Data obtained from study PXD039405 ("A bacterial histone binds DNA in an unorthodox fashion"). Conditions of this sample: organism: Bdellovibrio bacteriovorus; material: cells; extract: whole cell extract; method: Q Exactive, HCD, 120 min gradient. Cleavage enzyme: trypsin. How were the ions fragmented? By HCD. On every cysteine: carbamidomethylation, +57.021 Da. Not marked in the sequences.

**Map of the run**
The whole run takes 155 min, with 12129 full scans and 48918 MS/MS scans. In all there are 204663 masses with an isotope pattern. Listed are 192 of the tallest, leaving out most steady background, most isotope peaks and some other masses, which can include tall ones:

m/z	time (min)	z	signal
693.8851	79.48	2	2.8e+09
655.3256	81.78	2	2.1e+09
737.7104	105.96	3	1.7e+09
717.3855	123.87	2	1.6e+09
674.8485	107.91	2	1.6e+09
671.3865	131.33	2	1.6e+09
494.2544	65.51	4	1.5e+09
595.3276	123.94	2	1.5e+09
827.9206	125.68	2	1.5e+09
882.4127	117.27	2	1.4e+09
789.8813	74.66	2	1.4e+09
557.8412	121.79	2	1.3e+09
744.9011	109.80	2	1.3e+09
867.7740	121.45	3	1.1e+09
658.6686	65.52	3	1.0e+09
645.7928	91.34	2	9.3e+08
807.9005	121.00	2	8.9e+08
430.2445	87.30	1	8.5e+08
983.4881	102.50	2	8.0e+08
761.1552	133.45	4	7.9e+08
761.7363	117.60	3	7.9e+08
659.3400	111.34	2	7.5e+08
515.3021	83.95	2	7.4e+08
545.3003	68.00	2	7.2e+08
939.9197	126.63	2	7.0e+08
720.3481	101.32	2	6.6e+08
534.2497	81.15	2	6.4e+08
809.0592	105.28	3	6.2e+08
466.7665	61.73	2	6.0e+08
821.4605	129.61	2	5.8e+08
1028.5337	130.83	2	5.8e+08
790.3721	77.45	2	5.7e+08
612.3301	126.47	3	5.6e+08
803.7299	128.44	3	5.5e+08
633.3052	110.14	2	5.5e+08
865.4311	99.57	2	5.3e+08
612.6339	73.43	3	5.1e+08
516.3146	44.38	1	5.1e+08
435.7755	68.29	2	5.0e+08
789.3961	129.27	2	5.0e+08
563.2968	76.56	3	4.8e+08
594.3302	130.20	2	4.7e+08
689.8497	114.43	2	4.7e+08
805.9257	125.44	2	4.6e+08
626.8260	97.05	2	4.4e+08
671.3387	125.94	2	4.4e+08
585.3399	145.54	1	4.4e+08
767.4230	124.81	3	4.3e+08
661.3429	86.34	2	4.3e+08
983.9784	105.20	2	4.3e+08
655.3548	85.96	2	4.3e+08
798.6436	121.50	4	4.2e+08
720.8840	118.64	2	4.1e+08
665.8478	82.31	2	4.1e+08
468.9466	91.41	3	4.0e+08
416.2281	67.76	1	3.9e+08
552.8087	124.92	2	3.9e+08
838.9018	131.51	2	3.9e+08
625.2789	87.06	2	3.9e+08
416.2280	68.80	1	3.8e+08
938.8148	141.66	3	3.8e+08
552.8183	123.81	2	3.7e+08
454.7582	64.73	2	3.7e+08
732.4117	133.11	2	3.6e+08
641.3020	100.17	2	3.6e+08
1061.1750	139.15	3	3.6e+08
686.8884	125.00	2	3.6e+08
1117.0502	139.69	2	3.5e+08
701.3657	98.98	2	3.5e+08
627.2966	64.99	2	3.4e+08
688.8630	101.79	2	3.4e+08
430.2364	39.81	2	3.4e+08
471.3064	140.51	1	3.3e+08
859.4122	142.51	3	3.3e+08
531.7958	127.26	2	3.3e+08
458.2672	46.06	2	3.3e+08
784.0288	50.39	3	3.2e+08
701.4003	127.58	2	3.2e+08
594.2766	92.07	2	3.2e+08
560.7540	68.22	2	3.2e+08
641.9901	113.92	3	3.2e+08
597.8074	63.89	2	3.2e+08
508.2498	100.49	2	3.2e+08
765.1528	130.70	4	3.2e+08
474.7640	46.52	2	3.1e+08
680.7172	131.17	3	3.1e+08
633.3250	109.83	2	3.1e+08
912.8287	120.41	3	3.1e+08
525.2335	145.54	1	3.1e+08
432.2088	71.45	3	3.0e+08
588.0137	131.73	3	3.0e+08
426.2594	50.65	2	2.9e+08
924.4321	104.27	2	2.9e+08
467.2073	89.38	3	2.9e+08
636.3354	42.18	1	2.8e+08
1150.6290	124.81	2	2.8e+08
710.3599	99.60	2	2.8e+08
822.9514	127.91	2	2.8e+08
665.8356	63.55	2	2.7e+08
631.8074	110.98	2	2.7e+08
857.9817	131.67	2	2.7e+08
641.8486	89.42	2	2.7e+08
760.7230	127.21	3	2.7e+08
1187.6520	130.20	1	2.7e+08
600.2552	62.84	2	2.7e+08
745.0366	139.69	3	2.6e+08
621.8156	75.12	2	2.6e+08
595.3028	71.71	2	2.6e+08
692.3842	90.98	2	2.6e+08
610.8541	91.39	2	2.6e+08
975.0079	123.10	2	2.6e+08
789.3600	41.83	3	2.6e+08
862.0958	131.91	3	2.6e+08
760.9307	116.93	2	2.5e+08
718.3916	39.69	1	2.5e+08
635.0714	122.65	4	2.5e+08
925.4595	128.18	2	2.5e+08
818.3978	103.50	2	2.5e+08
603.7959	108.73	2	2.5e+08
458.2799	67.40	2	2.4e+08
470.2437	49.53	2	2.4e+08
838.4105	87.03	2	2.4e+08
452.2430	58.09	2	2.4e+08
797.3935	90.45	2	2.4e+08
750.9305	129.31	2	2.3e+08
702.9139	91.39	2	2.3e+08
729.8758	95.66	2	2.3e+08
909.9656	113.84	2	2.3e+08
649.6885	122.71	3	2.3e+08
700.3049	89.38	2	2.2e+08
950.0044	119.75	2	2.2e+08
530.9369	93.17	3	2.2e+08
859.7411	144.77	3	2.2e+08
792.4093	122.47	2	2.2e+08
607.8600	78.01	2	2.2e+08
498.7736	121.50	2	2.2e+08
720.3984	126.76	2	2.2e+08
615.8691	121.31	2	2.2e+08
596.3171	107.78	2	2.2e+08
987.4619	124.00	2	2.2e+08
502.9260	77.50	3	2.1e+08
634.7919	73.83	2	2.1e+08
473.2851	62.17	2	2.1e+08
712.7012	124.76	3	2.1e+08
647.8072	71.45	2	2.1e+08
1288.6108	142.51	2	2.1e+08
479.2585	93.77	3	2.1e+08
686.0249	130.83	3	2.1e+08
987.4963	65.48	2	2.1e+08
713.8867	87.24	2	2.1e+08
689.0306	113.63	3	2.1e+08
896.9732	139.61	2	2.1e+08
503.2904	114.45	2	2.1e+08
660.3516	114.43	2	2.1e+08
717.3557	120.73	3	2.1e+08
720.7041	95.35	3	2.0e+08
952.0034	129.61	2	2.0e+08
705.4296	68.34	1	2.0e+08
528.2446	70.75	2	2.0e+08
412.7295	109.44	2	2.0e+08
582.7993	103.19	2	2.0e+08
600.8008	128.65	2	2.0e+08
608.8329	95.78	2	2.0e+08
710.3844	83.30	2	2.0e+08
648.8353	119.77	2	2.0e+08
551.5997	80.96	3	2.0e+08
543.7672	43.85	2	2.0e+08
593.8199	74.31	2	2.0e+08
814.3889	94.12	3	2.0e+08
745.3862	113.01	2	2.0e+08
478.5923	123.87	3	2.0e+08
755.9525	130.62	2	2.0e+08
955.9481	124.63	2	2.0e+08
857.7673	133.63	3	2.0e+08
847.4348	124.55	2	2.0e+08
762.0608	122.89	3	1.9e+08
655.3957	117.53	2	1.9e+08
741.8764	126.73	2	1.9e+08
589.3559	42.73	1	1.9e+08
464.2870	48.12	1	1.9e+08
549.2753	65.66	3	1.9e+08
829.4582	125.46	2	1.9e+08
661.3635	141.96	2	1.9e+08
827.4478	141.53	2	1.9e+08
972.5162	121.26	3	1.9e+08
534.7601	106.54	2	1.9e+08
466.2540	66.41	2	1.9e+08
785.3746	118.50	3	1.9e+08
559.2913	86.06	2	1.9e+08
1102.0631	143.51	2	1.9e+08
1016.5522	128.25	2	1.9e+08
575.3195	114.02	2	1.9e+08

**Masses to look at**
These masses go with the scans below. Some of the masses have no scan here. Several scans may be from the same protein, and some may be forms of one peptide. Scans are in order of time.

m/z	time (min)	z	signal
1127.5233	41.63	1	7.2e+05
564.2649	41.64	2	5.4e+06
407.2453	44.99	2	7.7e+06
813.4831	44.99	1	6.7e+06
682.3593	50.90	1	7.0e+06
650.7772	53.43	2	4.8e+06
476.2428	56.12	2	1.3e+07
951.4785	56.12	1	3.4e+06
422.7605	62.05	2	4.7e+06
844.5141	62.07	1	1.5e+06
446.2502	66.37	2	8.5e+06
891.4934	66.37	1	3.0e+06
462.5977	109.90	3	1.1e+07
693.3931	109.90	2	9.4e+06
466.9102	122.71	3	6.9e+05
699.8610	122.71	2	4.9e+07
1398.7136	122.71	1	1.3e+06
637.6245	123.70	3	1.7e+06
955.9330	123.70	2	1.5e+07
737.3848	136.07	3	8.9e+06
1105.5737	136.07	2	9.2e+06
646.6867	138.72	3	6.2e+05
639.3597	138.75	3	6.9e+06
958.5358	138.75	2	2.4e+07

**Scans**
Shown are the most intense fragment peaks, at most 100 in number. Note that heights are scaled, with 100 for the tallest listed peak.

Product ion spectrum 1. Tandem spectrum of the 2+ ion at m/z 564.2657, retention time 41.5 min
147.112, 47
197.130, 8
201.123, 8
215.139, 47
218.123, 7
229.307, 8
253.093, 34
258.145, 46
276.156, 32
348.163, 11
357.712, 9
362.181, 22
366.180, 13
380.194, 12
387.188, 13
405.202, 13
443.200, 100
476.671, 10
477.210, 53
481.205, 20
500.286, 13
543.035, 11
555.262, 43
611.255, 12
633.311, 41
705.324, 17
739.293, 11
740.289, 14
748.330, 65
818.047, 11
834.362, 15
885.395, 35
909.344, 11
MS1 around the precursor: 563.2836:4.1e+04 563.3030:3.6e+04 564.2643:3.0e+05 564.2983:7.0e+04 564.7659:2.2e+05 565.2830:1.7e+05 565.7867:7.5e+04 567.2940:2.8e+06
Peak labels:
m/z 147.112: y1+ +K
m/z 276.156: y2+ +E
m/z 405.202: y3+ +E
m/z 633.311: y5+ +LD
m/z 748.330: y6+ +D
m/z 885.395: y7+ +H
m/z 443.200: y7++
m/z 380.194: b3+ +EIH
m/z 258.145: y2-H2O+
m/z 387.188: y3-H2O+
m/z 362.181: b3-H2O+
m/z 477.210: b4-H2O+
m/z 705.324: b6-H2O+
m/z 834.362: b7-H2O+
m/z 215.139: a2+
m/z 555.262: precursor-H2O++
m/z 253.093: internal-HD
m/z 366.180: internal-IHD
m/z 481.205: internal-HDLD
Sequence: EIHDLDEEK
Confidence: almost certain, 99%
Protein: Uncharacterized protein (Bd1852, Q6MLZ9)

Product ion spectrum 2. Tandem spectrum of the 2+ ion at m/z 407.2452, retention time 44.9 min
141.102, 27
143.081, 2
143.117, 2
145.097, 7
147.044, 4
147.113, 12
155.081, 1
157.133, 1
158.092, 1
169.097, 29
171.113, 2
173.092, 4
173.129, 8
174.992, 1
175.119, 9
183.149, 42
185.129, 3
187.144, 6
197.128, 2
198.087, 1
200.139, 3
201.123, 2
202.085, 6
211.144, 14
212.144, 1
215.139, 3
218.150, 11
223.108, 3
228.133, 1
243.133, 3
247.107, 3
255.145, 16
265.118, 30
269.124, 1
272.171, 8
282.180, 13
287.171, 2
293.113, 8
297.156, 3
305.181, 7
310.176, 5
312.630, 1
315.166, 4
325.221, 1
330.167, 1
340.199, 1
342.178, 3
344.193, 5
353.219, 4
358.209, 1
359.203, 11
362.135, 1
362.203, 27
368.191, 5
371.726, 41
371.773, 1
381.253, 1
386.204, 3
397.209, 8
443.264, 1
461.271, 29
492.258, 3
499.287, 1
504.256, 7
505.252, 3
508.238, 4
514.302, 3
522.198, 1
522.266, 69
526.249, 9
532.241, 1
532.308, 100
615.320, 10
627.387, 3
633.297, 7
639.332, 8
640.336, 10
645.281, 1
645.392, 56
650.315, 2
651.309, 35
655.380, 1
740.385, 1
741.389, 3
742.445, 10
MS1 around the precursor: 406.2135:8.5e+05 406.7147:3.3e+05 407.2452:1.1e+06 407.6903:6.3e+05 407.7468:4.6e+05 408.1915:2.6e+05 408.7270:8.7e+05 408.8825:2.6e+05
Peak labels:
m/z 147.113: y1+ +K
m/z 218.150: y2+ +A
m/z 305.181: y3+ +S
m/z 362.203: y4+ +G
m/z 461.271: y5+ +V
m/z 532.308: y6+ +A
m/z 645.392: y7+ +I
m/z 742.445: y8+ +P
m/z 371.726: y8++
m/z 169.097: b2+ +AP
m/z 282.180: b3+ +I
m/z 353.219: b4+ +A
m/z 200.139: y2-H2O+
m/z 201.123: y2-NH3+
m/z 287.171: y3-H2O+
m/z 344.193: y4-H2O+
m/z 173.092: y4-NH3++
m/z 443.264: y5-H2O+
m/z 514.302: y6-H2O+
m/z 627.387: y7-H2O+
m/z 141.102: a2+
m/z 325.221: a4+
m/z 143.117: internal-AV-CO
m/z 157.133: internal-IA-CO
m/z 171.113: internal-AV
m/z 183.149: internal-PI-CO
m/z 185.129: internal-IA
m/z 211.144: internal-PI
m/z 228.133: internal-AVG
m/z 315.166: internal-AVGS
Sequence: APIAVGSAK
Confidence: almost certain, 99%
Protein: Uncharacterized protein (Bd1852, Q6MLZ9)
Another precursor seems to contribute: ATIESYK, charge 2, m/z 406.21; its peaks: y2+ 310.176, y3+ 397.209, y4+ 526.249, y5+ 639.332, y6+ 740.385

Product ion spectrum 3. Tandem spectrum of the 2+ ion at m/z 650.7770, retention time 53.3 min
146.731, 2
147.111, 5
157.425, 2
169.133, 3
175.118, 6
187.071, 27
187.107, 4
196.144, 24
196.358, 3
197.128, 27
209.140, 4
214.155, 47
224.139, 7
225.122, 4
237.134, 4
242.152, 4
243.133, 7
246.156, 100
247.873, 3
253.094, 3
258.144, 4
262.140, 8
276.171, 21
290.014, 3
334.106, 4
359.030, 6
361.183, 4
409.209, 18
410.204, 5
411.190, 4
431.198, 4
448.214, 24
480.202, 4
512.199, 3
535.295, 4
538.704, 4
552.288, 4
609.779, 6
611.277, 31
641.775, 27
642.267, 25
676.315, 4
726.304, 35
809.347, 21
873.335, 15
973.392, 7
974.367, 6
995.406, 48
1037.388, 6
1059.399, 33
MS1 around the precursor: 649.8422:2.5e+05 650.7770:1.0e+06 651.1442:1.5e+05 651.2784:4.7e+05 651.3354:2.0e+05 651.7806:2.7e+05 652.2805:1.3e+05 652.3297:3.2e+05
Peak labels:
m/z 175.118: y1+ +R
m/z 246.156: y2+ +A
m/z 361.183: y3+ +D
m/z 448.214: y4+ +S
m/z 611.277: y5+ +Y
m/z 726.304: y6+ +D
m/z 873.335: y7+ +M[Oxidation]
m/z 1059.399: y9+ +GE
m/z 242.152: b2+ +QI
m/z 995.406: y9-CH4SO+
m/z 224.139: b2-H2O+
m/z 225.122: b2-NH3+
m/z 410.204: b4-H2O+
m/z 411.190: b4-NH3+
m/z 1037.388: b9-H2O+
m/z 214.155: a2+
m/z 641.775: precursor-H2O++
m/z 642.267: precursor-NH3++
m/z 187.071: internal-GE
m/z 334.106: internal-GEM[Oxidation]
Sequence: QIGEM[Oxidation]DYSDAR
Confidence: almost certain, 99%
Protein: Uncharacterized protein (Bd1852, Q6MLZ9)

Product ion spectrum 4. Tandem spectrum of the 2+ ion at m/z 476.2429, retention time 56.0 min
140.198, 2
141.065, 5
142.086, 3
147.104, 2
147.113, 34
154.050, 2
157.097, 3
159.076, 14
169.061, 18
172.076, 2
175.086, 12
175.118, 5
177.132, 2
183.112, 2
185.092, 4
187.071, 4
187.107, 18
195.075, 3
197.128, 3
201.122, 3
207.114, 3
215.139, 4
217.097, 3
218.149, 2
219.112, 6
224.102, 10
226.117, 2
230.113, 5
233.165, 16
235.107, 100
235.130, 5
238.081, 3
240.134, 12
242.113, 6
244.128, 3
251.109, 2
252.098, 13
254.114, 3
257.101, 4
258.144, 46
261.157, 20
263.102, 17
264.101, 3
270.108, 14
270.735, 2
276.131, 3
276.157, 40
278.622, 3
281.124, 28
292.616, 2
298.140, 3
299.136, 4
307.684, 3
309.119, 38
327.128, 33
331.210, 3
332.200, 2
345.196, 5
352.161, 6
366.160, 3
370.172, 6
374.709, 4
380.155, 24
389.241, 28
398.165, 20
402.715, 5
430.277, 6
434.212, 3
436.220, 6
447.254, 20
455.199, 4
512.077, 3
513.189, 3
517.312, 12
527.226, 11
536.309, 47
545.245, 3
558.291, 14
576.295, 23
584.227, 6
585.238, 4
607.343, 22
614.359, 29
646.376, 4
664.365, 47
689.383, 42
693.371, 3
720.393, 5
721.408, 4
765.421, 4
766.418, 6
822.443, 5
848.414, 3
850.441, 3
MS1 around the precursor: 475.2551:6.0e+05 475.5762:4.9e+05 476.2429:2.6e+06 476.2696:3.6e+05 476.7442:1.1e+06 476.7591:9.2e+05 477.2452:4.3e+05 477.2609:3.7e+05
Peak labels:
m/z 147.113: y1+ +K
m/z 276.157: y2+ +E
m/z 389.241: y3+ +I
m/z 536.309: y4+ +F
m/z 607.343: y5+ +A
m/z 664.365: y6+ +G
m/z 765.421: y7+ +T
m/z 822.443: y8+ +G
m/z 187.071: b2+ +EG
m/z 258.144: y2-H2O+
m/z 402.715: y8-H2O++
m/z 169.061: b2-H2O+
m/z 270.108: b3-H2O+
m/z 327.128: b4-H2O+
m/z 398.165: b5-H2O+
m/z 545.245: b6-H2O+
m/z 159.076: a2+
m/z 230.113: internal-TGA
m/z 332.200: internal-AFI
Sequence: EGTGAFIEK
Confidence: almost certain, 99%
Protein: Uncharacterized protein (Bd1852, Q6MLZ9)

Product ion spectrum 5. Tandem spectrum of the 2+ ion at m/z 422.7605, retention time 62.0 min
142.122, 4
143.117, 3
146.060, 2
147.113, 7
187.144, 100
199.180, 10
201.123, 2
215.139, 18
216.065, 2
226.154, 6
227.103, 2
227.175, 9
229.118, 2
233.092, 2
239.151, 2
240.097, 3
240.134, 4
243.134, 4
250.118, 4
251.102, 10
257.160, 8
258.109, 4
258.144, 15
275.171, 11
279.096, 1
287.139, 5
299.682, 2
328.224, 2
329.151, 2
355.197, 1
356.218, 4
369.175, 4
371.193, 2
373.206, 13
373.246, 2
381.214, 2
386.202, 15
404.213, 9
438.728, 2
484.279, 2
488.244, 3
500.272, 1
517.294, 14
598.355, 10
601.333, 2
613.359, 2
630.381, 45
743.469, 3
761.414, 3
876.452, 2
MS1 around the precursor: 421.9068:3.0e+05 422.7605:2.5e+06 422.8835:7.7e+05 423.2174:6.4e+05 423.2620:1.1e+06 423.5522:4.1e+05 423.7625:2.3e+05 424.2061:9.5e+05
Peak labels:
m/z 147.113: y1+ +K
m/z 275.171: y2+ +Q
m/z 404.213: y3+ +E
m/z 517.294: y4+ +L
m/z 630.381: y5+ +L
m/z 743.469: y6+ +I
m/z 215.139: b2+ +TI
m/z 328.224: b3+ +L
m/z 257.160: y2-H2O+
m/z 258.144: y2-NH3+
m/z 386.202: y3-H2O+
m/z 500.272: y4-NH3+
m/z 613.359: y5-NH3+
m/z 187.144: a2+
m/z 199.180: internal-IL-CO
m/z 227.175: internal-IL
m/z 240.097: internal-EQ-H2O
m/z 243.134: internal-LE
m/z 258.109: internal-EQ
m/z 356.218: internal-LLE
m/z 371.193: internal-LEQ
m/z 484.279: internal-LLEQ
Sequence: TILLEQK
Confidence: almost certain, 99%
Protein: Uncharacterized protein (Bd1852, Q6MLZ9)

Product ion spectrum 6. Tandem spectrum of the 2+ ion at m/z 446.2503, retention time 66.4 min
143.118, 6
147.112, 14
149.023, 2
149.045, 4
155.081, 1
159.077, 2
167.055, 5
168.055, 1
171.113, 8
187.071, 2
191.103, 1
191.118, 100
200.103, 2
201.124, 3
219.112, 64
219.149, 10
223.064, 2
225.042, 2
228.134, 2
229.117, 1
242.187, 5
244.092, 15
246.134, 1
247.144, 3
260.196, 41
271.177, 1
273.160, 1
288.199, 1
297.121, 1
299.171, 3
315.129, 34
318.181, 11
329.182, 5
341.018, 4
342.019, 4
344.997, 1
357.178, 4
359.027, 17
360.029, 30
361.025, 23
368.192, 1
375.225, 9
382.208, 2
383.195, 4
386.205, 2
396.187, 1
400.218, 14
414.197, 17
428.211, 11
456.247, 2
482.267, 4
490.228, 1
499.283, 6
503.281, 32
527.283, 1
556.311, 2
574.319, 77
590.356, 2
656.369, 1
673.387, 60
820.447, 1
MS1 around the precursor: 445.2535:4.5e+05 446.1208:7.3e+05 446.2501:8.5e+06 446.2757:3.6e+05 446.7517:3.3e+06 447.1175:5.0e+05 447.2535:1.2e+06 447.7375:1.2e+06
Peak labels:
m/z 147.112: y1+ +K
m/z 260.196: y2+ +I
m/z 375.225: y3+ +D
m/z 503.281: y5+ +GA
m/z 574.319: y6+ +A
m/z 673.387: y7+ +V
m/z 820.447: y8+ +F
m/z 219.112: b2+ +AF
m/z 318.181: b3+ +V
m/z 242.187: y2-H2O+
m/z 556.311: y6-H2O+
m/z 191.118: a2+
m/z 143.118: internal-VA-CO
m/z 159.077: internal-AD-CO
m/z 171.113: internal-VA
m/z 187.071: internal-AD
m/z 200.103: internal-AGA
m/z 201.124: internal-DI-CO
m/z 219.149: internal-FV-CO
m/z 228.134: internal-VAG
m/z 229.117: internal-DI
m/z 244.092: internal-GAD
m/z 247.144: internal-FV
m/z 299.171: internal-VAGA
m/z 315.129: internal-AGAD
m/z 357.178: internal-GADI
Sequence: AFVAGADIK
Confidence: almost certain, 99%
Protein: Uncharacterized protein (Bd1852, Q6MLZ9)

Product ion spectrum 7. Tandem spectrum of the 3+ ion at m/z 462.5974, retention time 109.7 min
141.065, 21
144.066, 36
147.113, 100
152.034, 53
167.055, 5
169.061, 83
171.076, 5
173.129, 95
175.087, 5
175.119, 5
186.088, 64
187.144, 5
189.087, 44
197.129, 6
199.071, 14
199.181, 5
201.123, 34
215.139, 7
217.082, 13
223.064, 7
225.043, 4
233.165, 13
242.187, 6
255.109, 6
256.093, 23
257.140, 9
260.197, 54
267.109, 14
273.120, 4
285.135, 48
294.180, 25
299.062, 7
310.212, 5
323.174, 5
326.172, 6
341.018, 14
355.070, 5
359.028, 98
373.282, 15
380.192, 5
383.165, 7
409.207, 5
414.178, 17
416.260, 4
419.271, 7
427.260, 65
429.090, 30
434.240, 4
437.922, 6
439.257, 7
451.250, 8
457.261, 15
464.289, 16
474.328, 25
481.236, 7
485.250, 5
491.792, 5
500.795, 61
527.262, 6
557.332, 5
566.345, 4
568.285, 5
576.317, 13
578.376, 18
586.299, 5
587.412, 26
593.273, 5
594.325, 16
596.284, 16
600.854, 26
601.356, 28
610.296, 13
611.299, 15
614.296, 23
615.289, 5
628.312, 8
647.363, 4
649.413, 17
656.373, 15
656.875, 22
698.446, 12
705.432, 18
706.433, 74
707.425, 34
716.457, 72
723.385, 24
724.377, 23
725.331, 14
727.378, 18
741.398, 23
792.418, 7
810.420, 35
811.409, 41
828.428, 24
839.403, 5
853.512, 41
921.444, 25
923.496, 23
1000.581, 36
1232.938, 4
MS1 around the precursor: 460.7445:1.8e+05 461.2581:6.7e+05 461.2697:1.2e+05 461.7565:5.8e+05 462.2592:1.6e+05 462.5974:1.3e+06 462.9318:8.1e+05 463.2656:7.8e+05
Peak labels:
m/z 147.113: y1+ +K
m/z 260.197: y2+ +L
m/z 373.282: y3+ +L
m/z 187.144: y3++
m/z 474.328: y4+ +T
m/z 587.412: y5+ +L
m/z 716.457: y6+ +E
m/z 853.512: y7+ +H
m/z 427.260: y7++
m/z 1000.581: y8+ +F
m/z 500.795: y8++
m/z 557.332: y9++ +I
m/z 600.854: y10++ +S
m/z 186.088: b2+ +GQ
m/z 273.120: b3+ +S
m/z 242.187: y2-H2O+
m/z 698.446: y6-H2O+
m/z 491.792: y8-H2O++
m/z 656.373: y11-NH3++
m/z 169.061: b2-NH3+
m/z 255.109: b3-H2O+
m/z 256.093: b3-NH3+
m/z 380.192: internal-HEL
m/z 414.178: internal-FHE
m/z 481.236: internal-HELT
m/z 485.250: internal-SIFH
m/z 527.262: internal-IFHE
m/z 601.356: y10++ iso1
m/z 656.875: y11-NH3++ iso1
Sequence: GQSIFHELTLLK
Confidence: almost certain, 99%
Protein: Uncharacterized protein (Bd1852, Q6MLZ9)

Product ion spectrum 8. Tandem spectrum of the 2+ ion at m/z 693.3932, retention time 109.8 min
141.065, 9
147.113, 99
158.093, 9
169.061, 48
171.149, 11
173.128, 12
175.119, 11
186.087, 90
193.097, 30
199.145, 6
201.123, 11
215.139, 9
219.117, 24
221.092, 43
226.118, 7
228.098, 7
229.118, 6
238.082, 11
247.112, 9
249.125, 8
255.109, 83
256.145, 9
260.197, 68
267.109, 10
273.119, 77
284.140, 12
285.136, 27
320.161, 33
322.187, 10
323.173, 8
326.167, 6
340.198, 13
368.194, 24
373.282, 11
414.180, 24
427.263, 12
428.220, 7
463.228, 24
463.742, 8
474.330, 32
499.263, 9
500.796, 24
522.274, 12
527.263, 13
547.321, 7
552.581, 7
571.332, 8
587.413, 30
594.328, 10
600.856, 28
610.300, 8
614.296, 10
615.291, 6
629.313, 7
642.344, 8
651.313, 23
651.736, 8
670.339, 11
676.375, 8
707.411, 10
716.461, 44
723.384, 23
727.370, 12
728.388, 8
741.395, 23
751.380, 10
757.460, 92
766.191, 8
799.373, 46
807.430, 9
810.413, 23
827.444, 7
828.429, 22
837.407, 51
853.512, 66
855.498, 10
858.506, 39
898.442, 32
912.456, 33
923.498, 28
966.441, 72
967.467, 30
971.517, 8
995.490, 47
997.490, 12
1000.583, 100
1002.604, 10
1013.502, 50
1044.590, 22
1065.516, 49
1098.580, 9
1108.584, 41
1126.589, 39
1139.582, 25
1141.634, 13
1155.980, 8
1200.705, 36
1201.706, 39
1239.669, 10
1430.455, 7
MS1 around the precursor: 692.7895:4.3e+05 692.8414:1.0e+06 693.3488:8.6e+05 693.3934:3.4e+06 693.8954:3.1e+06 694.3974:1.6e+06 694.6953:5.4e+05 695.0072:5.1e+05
The same neutral mass as scan 7, at another charge and at about the same time. Shared peaks include scan 7's y4+, y5+, y6+, y7+, y7++, y8+, y8++ and y10++.
Peak labels:
m/z 147.113: y1+ +K
m/z 260.197: y2+ +L
m/z 373.282: y3+ +L
m/z 474.330: y4+ +T
m/z 587.413: y5+ +L
m/z 716.461: y6+ +E
m/z 853.512: y7+ +H
m/z 427.263: y7++
m/z 1000.583: y8+ +F
m/z 500.796: y8++
m/z 1200.705: y10+ +SI
m/z 600.856: y10++
m/z 186.087: b2+ +GQ
m/z 273.119: b3+ +S
m/z 670.339: b6+ +IFH
m/z 799.373: b7+ +E
m/z 912.456: b8+ +L
m/z 1013.502: b9+ +T
m/z 1126.589: b10+ +L
m/z 1239.669: b11+ +L
m/z 169.061: b2-NH3+
m/z 255.109: b3-H2O+
m/z 368.194: b4-H2O+
m/z 995.490: b9-H2O+
m/z 1108.584: b10-H2O+
m/z 158.093: a2+
m/z 173.128: internal-SI-CO
m/z 201.123: internal-SI
m/z 215.139: internal-LT
m/z 267.109: internal-HE
m/z 285.136: internal-FH
m/z 414.180: internal-FHE
m/z 527.263: internal-IFHE
m/z 1201.706: y10+ iso1
Sequence: GQSIFHELTLLK
Confidence: almost certain, 99%
Protein: Uncharacterized protein (Bd1852, Q6MLZ9)

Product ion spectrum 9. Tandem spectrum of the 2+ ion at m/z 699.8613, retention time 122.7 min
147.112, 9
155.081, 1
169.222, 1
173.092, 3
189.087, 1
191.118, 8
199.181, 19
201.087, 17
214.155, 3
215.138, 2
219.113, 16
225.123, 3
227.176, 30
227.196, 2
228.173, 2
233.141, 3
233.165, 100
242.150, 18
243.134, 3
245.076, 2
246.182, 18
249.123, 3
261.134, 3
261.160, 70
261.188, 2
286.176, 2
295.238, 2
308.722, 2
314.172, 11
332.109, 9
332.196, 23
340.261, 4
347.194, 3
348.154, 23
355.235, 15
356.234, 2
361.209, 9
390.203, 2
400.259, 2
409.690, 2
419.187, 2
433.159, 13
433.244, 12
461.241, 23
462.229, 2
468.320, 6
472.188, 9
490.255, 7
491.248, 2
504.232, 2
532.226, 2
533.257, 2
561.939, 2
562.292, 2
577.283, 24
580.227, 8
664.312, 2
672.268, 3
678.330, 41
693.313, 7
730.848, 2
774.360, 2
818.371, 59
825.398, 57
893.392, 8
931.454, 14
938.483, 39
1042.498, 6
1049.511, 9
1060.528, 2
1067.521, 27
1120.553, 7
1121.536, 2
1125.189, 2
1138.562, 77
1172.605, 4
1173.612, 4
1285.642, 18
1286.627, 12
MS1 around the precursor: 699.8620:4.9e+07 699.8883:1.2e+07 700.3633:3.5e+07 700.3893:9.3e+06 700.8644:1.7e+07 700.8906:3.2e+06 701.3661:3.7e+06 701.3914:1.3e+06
Peak labels:
m/z 147.112: y1+ +K
m/z 246.182: y2+ +V
m/z 361.209: y3+ +D
m/z 490.255: y4+ +E
m/z 577.283: y5+ +S
m/z 678.330: y6+ +T
m/z 825.398: y7+ +F
m/z 938.483: y8+ +L
m/z 1067.521: y9+ +E
m/z 1138.562: y10+ +A
m/z 1285.642: y11+ +F
m/z 261.160: b2+ +IF
m/z 332.196: b3+ +A
m/z 461.241: b4+ +E
m/z 228.173: y2-H2O+
m/z 1049.511: y9-H2O+
m/z 1120.553: y10-H2O+
m/z 1121.536: y10-NH3+
m/z 233.165: a2+
m/z 433.244: a4+
m/z 173.092: internal-AE-CO
m/z 189.087: internal-TS
m/z 191.118: internal-FA-CO
m/z 201.087: internal-AE
m/z 215.138: internal-EL-CO
m/z 219.113: internal-FA
m/z 225.123: internal-EL-H2O
m/z 243.134: internal-EL
m/z 245.076: internal-ED
m/z 249.123: internal-FT
m/z 314.172: internal-AEL
m/z 332.109: internal-SED
m/z 348.154: internal-FAE
m/z 390.203: internal-ELF
m/z 433.159: internal-TSED
m/z 491.248: internal-ELFT
Sequence: IFAELFTSEDVK
Confidence: almost certain, 99%
Protein: Uncharacterized protein (Bd1852, Q6MLZ9)
Another precursor seems to contribute: ILIQLPGMADAEK, charge 2, m/z 699.89; its peaks: b2+ 227.176, b3+ 340.261, y3+ 347.194, b4+ 468.320, y5+ 533.257, y8+ 818.371, y9+ 931.454, y11+ 1172.605

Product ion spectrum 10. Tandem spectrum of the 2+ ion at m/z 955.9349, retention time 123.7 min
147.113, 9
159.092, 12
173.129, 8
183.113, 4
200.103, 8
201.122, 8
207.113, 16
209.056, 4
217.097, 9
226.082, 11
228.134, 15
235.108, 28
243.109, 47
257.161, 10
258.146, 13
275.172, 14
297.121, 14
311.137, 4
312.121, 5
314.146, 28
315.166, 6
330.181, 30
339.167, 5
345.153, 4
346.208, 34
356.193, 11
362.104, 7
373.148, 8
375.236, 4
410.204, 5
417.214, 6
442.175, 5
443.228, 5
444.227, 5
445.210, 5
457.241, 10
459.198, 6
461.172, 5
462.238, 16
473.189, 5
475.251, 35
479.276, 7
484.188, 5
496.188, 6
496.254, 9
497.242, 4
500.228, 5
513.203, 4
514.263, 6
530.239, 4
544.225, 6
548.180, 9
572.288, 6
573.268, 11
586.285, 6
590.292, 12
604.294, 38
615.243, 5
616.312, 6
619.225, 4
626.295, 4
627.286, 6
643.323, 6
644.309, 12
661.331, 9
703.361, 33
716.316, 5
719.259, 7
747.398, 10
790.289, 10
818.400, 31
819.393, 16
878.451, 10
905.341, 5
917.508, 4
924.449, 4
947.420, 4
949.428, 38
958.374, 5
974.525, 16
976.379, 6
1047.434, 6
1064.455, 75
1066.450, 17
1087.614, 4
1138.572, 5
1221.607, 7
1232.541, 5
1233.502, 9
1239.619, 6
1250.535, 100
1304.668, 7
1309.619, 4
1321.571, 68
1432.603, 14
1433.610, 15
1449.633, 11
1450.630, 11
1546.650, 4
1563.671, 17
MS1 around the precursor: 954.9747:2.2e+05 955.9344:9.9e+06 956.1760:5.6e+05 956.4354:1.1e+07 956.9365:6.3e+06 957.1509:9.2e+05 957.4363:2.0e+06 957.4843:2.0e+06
Peak labels:
m/z 147.113: y1+ +K
m/z 275.172: y2+ +Q
m/z 346.208: y3+ +A
m/z 475.251: y4+ +E
m/z 604.294: y5+ +E
m/z 703.361: y6+ +V
m/z 949.428: y8+ +MD
m/z 1064.455: y9+ +D
m/z 1250.535: y10+ +W
m/z 1321.571: y11+ +A
m/z 1449.633: y12+ +Q
m/z 1563.671: y13+ +N
m/z 235.108: b2+ +FS
m/z 462.238: b4+ +IN
m/z 590.292: b5+ +Q
m/z 661.331: b6+ +A
m/z 257.161: y2-H2O+
m/z 258.146: y2-NH3+
m/z 457.241: y4-H2O+
m/z 586.285: y5-H2O+
m/z 1047.434: y9-NH3+
m/z 1233.502: y10-NH3+
m/z 1432.603: y12-NH3+
m/z 716.316: y12-H2O++
m/z 1546.650: y13-NH3+
m/z 217.097: b2-H2O+
m/z 330.181: b3-H2O+
m/z 444.227: b4-H2O+
m/z 445.210: b4-NH3+
m/z 572.288: b5-H2O+
m/z 573.268: b5-NH3+
m/z 643.323: b6-H2O+
m/z 644.309: b6-NH3+
m/z 207.113: a2+
m/z 947.420: precursor-NH3++
m/z 173.129: internal-SI-CO
m/z 183.113: internal-SI-H2O
m/z 200.103: internal-QA
m/z 201.122: internal-SI
m/z 228.134: internal-IN
m/z 243.109: internal-NQ
m/z 314.146: internal-NQA
m/z 315.166: internal-SIN
m/z 356.193: internal-INQ
m/z 362.104: internal-DMD
m/z 373.148: internal-AWD
m/z 443.228: internal-SINQ
m/z 461.172: internal-DMDV
m/z 473.189: internal-DVEE
m/z 500.228: internal-NQAW
m/z 548.180: internal-WDMD
m/z 159.092: immonium W
m/z 1433.610: y12-NH3+ iso1
m/z 1450.630: y12+ iso1
Sequence: FSINQAWDMDVEEAQK
Confidence: almost certain, 99%
Protein: Uncharacterized protein (Bd1852, Q6MLZ9)

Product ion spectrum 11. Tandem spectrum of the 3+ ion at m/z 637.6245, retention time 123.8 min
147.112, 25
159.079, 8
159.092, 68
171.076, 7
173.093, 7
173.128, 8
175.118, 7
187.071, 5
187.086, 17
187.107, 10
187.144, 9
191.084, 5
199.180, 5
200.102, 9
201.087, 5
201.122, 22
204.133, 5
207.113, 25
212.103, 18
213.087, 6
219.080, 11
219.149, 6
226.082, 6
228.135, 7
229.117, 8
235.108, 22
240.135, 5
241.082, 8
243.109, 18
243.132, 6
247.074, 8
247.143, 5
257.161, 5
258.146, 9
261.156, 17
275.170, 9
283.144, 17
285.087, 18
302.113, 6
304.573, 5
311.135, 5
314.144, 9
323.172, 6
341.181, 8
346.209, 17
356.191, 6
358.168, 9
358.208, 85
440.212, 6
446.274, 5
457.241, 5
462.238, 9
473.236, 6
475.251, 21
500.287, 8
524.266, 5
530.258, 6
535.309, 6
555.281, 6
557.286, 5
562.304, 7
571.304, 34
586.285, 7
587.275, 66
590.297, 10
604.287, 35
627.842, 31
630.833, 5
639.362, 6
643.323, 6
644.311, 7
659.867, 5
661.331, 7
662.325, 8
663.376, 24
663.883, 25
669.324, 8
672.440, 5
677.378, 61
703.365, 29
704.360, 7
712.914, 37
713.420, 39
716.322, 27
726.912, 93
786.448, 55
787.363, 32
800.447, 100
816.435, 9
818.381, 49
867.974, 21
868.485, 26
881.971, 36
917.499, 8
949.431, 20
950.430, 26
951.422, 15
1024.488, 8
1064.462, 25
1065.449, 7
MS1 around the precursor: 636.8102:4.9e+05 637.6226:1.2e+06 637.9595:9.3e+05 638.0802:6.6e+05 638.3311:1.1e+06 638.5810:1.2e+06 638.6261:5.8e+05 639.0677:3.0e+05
Same neutral mass as scan 10, at another charge and at about the same time. The peaks in common include scan 10's y1+, y2+, y3+, y4+, y5+, y6+, y8+ and y9+.
Peak labels:
m/z 147.112: y1+ +K
m/z 275.170: y2+ +Q
m/z 346.209: y3+ +A
m/z 475.251: y4+ +E
m/z 604.287: y5+ +E
m/z 703.365: y6+ +V
m/z 818.381: y7+ +D
m/z 949.431: y8+ +M
m/z 1064.462: y9+ +D
m/z 235.108: b2+ +FS
m/z 462.238: b4+ +IN
m/z 590.297: b5+ +Q
m/z 661.331: b6+ +A
m/z 257.161: y2-H2O+
m/z 258.146: y2-NH3+
m/z 457.241: y4-H2O+
m/z 586.285: y5-H2O+
m/z 587.275: y5-NH3+
m/z 716.322: y12-H2O++
m/z 643.323: b6-H2O+
m/z 644.311: b6-NH3+
m/z 207.113: a2+
m/z 314.144: internal-NQA
m/z 356.191: internal-INQ
m/z 159.092: immonium W
Sequence: FSINQAWDMDVEEAQK
Confidence: almost certain, 99%
Protein: Uncharacterized protein (Bd1852, Q6MLZ9)

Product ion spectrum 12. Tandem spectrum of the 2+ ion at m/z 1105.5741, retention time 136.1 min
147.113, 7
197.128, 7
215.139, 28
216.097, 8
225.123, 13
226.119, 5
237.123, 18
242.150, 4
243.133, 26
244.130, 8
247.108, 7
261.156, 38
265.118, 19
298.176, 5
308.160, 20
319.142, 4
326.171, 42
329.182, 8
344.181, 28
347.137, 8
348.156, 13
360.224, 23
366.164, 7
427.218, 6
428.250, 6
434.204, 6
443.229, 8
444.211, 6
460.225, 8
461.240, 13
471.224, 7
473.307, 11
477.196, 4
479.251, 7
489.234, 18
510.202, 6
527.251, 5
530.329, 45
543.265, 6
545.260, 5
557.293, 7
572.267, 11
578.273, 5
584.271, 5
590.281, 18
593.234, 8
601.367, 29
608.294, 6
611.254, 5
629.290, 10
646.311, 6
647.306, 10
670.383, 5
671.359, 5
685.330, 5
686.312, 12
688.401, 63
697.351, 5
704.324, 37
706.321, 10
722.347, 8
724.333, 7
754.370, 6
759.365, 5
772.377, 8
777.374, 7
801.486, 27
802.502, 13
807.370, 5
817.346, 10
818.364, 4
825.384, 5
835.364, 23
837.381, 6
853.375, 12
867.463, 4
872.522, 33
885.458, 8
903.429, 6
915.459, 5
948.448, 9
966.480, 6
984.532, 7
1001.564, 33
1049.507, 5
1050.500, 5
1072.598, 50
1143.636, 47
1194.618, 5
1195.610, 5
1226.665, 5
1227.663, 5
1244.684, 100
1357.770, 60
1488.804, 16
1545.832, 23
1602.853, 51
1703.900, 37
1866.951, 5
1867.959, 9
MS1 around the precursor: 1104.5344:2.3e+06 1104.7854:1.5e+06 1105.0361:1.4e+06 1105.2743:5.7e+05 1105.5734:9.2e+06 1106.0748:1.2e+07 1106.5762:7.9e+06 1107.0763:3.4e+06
Peak labels:
m/z 147.113: y1+ +K
m/z 261.156: y2+ +N
m/z 360.224: y3+ +V
m/z 473.307: y4+ +L
m/z 530.329: y5+ +G
m/z 601.367: y6+ +A
m/z 688.401: y7+ +S
m/z 801.486: y8+ +L
m/z 872.522: y9+ +A
m/z 1001.564: y10+ +E
m/z 1072.598: y11+ +A
m/z 1143.636: y12+ +A
m/z 1244.684: y13+ +T
m/z 1357.770: y14+ +I
m/z 1488.804: y15+ +M
m/z 1545.832: y16+ +G
m/z 1602.853: y17+ +G
m/z 1703.900: y18+ +T
m/z 1866.951: y19+ +Y
m/z 243.133: b2+ +EL
m/z 344.181: b3+ +T
m/z 608.294: b5+ +YT
m/z 853.375: b8+ +GGM
m/z 244.130: y2-NH3+
m/z 670.383: y7-H2O+
m/z 984.532: y10-NH3+
m/z 1226.665: y13-H2O+
m/z 1227.663: y13-NH3+
m/z 225.123: b2-H2O+
m/z 326.171: b3-H2O+
m/z 489.234: b4-H2O+
m/z 590.281: b5-H2O+
m/z 647.306: b6-H2O+
m/z 704.324: b7-H2O+
m/z 835.364: b8-H2O+
m/z 948.448: b9-H2O+
m/z 1049.507: b10-H2O+
m/z 215.139: a2+
m/z 825.384: a8+
m/z 216.097: internal-TGG
m/z 237.123: internal-TY-CO
m/z 242.150: internal-AGL
m/z 247.108: internal-TY-H2O
m/z 265.118: internal-TY
m/z 329.182: internal-LSAG
m/z 347.137: internal-TGGM
m/z 348.156: internal-TYT-H2O
m/z 366.164: internal-TYT
m/z 479.251: internal-LTYT
m/z 1867.959: y19+ iso1
Sequence: ELTYTGGMITAAEALSAGLVNK
Confidence: almost certain, 99%
Protein: Uncharacterized protein (Bd1852, Q6MLZ9)

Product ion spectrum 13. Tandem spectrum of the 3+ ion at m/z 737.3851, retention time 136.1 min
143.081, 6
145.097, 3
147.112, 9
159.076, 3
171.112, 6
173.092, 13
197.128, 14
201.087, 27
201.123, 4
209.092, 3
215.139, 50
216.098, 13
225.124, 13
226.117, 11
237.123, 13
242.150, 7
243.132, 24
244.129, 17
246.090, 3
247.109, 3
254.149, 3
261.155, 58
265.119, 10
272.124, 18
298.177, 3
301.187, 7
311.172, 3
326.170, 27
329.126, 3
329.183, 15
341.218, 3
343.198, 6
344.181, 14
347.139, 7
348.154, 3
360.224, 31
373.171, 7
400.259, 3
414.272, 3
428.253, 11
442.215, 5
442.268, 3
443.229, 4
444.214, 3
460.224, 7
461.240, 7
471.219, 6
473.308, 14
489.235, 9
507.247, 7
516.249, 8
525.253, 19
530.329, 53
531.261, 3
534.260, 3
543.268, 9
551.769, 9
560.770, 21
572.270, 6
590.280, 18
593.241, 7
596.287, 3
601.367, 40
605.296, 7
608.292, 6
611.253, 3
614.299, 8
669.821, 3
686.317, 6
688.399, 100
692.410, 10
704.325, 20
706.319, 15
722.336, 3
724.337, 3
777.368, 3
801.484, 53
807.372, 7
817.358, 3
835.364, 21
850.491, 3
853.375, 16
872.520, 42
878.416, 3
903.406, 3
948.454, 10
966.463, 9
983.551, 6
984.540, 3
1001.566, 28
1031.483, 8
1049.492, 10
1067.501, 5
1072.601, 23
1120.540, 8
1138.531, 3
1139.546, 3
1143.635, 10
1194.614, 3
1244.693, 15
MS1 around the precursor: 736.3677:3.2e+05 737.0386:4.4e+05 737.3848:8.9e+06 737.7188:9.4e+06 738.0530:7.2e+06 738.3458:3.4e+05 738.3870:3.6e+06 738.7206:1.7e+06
The same neutral mass as scan 12, in a different charge state and at about the same time. The peaks in common include that scan's y6+, y7+, y8+, y9+, y10+, y11+, y12+ and y13+.
Peak labels:
m/z 147.112: y1+ +K
m/z 261.155: y2+ +N
m/z 360.224: y3+ +V
m/z 473.308: y4+ +L
m/z 530.329: y5+ +G
m/z 601.367: y6+ +A
m/z 301.187: y6++
m/z 688.399: y7+ +S
m/z 801.484: y8+ +L
m/z 872.520: y9+ +A
m/z 1001.566: y10+ +E
m/z 1072.601: y11+ +A
m/z 1143.635: y12+ +A
m/z 1244.693: y13+ +T
m/z 243.132: b2+ +EL
m/z 344.181: b3+ +T
m/z 507.247: b4+ +Y
m/z 608.292: b5+ +T
m/z 722.336: b7+ +GG
m/z 853.375: b8+ +M
m/z 966.463: b9+ +I
m/z 1067.501: b10+ +T
m/z 244.129: y2-NH3+
m/z 343.198: y3-NH3+
m/z 428.253: y9-NH3++
m/z 983.551: y10-H2O+
m/z 984.540: y10-NH3+
m/z 225.124: b2-H2O+
m/z 326.170: b3-H2O+
m/z 489.235: b4-H2O+
m/z 590.280: b5-H2O+
m/z 704.325: b7-H2O+
m/z 835.364: b8-H2O+
m/z 948.454: b9-H2O+
m/z 1049.492: b10-H2O+
m/z 1120.540: b11-H2O+
m/z 215.139: a2+
m/z 143.081: internal-AA
m/z 145.097: internal-TA-CO
m/z 159.076: internal-TG
m/z 171.112: internal-GL
m/z 173.092: internal-TA
m/z 201.087: internal-AE
m/z 201.123: internal-LS
m/z 216.098: internal-TGG
m/z 237.123: internal-TY-CO
m/z 242.150: internal-AGL
m/z 246.090: internal-GGM
m/z 247.109: internal-TY-H2O
m/z 265.119: internal-TY
m/z 272.124: internal-AAE
m/z 329.183: internal-LSAG
m/z 341.218: internal-AGLV
m/z 347.139: internal-TGGM
m/z 373.171: internal-TAAE
Sequence: ELTYTGGMITAAEALSAGLVNK
Confidence: almost certain, 99%
Protein: Uncharacterized protein (Bd1852, Q6MLZ9)

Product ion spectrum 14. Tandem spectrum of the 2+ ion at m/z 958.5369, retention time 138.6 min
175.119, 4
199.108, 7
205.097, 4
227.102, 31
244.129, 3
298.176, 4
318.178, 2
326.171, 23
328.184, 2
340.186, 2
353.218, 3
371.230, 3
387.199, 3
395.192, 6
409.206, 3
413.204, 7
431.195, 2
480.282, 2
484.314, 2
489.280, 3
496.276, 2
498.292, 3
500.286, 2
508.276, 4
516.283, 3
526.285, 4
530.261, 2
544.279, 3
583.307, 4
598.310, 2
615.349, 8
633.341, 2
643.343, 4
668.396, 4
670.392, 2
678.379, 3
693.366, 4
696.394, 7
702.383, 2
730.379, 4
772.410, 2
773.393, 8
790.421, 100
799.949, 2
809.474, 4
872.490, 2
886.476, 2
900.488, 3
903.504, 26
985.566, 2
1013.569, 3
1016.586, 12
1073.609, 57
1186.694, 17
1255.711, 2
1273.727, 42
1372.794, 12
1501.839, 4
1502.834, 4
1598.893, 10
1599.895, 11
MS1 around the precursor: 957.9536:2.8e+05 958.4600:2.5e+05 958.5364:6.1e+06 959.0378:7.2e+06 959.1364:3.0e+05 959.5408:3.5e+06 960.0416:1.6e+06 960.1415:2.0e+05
Peak labels:
m/z 175.119: y1+ +R
m/z 489.280: y5+
m/z 693.366: y7+ +GF
m/z 790.421: y8+ +P
m/z 903.504: y9+ +I
m/z 1016.586: y10+ +L
m/z 1073.609: y11+ +G
m/z 1186.694: y12+ +L
m/z 1273.727: y13+ +S
m/z 1372.794: y14+ +V
m/z 1501.839: y15+ +E
m/z 1598.893: y16+ +P
m/z 799.949: y16++
m/z 205.097: b2+ +FG
m/z 318.178: b3+ +L
m/z 544.279: b5+ +PE
m/z 643.343: b6+ +V
m/z 730.379: b7+ +S
m/z 900.488: b9+ +LG
m/z 1013.569: b10+ +L
m/z 772.410: y8-H2O+
m/z 773.393: y8-NH3+
m/z 886.476: y9-NH3+
m/z 500.286: y10-NH3++
m/z 1255.711: y13-H2O+
m/z 516.283: a5+
m/z 615.349: a6+
m/z 702.383: a7+
m/z 872.490: a9+
m/z 985.566: a10+
m/z 199.108: internal-PE-CO
m/z 227.102: internal-PE
m/z 326.171: internal-PEV
m/z 340.186: internal-LPE
m/z 371.230: internal-SLGL
m/z 413.204: internal-PEVS
m/z 526.285: internal-PEVSL
m/z 583.307: internal-PEVSLG
m/z 1502.834: y15+ iso1
m/z 1599.895: y16+ iso1
Sequence: FGLPEVSLGLIPGFGGTVR
Confidence: almost certain, 99%
Protein: Uncharacterized protein (Bd1852, Q6MLZ9)

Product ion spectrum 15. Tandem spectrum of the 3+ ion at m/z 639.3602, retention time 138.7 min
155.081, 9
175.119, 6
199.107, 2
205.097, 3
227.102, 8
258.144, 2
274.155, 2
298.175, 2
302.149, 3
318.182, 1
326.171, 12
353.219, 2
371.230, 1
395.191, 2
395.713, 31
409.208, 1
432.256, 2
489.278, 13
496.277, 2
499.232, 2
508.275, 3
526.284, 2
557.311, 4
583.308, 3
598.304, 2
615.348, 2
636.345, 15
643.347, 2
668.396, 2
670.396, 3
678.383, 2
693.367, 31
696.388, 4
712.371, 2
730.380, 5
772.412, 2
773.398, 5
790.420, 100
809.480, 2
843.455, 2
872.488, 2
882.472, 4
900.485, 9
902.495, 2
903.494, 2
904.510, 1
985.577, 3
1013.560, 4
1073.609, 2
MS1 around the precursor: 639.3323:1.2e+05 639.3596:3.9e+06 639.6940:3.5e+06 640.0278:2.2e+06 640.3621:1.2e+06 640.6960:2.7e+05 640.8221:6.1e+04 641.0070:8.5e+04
Same neutral mass as scan 14, at another charge and at about the same time. Recurring here: that scan's b9+, b10+, y1+, y5+, y7+, y8+, y9+ and y11+.
Peak labels:
m/z 175.119: y1+ +R
m/z 432.256: y4+ +GTV
m/z 489.278: y5+ +G
m/z 636.345: y6+ +F
m/z 693.367: y7+ +G
m/z 790.420: y8+ +P
m/z 395.713: y8++
m/z 903.494: y9+ +I
m/z 1073.609: y11+ +GL
m/z 205.097: b2+ +FG
m/z 318.182: b3+ +L
m/z 643.347: b6+ +PEV
m/z 730.380: b7+ +S
m/z 843.455: b8+ +L
m/z 900.485: b9+ +G
m/z 1013.560: b10+ +L
m/z 772.412: y8-H2O+
m/z 773.398: y8-NH3+
m/z 678.383: y14-NH3++
m/z 712.371: b7-H2O+
m/z 882.472: b9-H2O+
m/z 615.348: a6+
m/z 872.488: a9+
m/z 985.577: a10+
m/z 155.081: internal-PG
m/z 199.107: internal-PE-CO
m/z 227.102: internal-PE
m/z 258.144: internal-SLG
m/z 302.149: internal-PGF
m/z 326.171: internal-PEV
m/z 371.230: internal-SLGL
m/z 526.284: internal-PEVSL
m/z 583.308: internal-PEVSLG
Sequence: FGLPEVSLGLIPGFGGTVR
Confidence: almost certain, 99%
Protein: Uncharacterized protein (Bd1852, Q6MLZ9)

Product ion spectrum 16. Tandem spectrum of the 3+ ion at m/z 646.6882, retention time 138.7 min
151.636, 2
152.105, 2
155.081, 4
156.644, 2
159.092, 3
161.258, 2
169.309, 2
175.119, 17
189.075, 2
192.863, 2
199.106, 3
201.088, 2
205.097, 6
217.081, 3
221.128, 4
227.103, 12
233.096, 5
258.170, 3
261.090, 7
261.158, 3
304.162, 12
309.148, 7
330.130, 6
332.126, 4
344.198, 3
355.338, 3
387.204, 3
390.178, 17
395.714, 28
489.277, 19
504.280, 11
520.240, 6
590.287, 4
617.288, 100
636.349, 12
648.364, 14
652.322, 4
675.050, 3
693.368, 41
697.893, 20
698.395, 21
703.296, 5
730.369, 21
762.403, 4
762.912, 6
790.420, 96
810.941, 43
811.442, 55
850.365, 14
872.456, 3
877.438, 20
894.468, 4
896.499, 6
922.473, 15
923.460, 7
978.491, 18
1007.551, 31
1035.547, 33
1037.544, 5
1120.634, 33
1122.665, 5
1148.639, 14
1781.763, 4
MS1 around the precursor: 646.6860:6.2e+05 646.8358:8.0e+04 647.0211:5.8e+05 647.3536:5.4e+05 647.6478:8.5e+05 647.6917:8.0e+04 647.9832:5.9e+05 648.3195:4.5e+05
Peak labels: no ion series assigned
Sequence: unassigned

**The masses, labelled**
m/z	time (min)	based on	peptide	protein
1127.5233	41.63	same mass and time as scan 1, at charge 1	EIHDLDEEK	Uncharacterized protein (Q6MLZ9)
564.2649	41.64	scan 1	EIHDLDEEK	Uncharacterized protein (Q6MLZ9)
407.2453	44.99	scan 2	APIAVGSAK	Uncharacterized protein (Q6MLZ9)
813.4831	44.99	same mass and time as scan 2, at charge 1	APIAVGSAK	Uncharacterized protein (Q6MLZ9)
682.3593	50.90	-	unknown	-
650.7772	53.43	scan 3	QIGEM[Oxidation]DYSDAR	Uncharacterized protein (Q6MLZ9)
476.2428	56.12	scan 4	EGTGAFIEK	Uncharacterized protein (Q6MLZ9)
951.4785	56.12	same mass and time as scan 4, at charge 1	EGTGAFIEK	Uncharacterized protein (Q6MLZ9)
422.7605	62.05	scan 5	TILLEQK	Uncharacterized protein (Q6MLZ9)
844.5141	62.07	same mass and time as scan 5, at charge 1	TILLEQK	Uncharacterized protein (Q6MLZ9)
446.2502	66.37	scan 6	AFVAGADIK	Uncharacterized protein (Q6MLZ9)
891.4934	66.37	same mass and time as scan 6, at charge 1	AFVAGADIK	Uncharacterized protein (Q6MLZ9)
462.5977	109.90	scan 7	GQSIFHELTLLK	Uncharacterized protein (Q6MLZ9)
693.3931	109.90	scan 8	GQSIFHELTLLK	Uncharacterized protein (Q6MLZ9)
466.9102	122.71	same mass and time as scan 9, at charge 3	IFAELFTSEDVK	Uncharacterized protein (Q6MLZ9)
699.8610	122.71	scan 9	IFAELFTSEDVK	Uncharacterized protein (Q6MLZ9)
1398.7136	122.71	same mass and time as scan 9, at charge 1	IFAELFTSEDVK	Uncharacterized protein (Q6MLZ9)
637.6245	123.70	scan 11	FSINQAWDMDVEEAQK	Uncharacterized protein (Q6MLZ9)
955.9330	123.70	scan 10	FSINQAWDMDVEEAQK	Uncharacterized protein (Q6MLZ9)
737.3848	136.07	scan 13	ELTYTGGMITAAEALSAGLVNK	Uncharacterized protein (Q6MLZ9)
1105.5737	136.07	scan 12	ELTYTGGMITAAEALSAGLVNK	Uncharacterized protein (Q6MLZ9)
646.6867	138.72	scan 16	unknown	-
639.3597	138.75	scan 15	FGLPEVSLGLIPGFGGTVR	Uncharacterized protein (Q6MLZ9)
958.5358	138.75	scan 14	FGLPEVSLGLIPGFGGTVR	Uncharacterized protein (Q6MLZ9)

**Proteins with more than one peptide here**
- Scans 1, 2, 3, 4, 5, 6, 7, 8, 9, 10, 11, 12, 13, 14 and 15: 11 peptides of Uncharacterized protein (Bd1852, Q6MLZ9). These scans cover residues 7-13, 45-55, 66-83, 91-102, 135-153, 165-186, 208-232 and 237-257 of its 265 residues.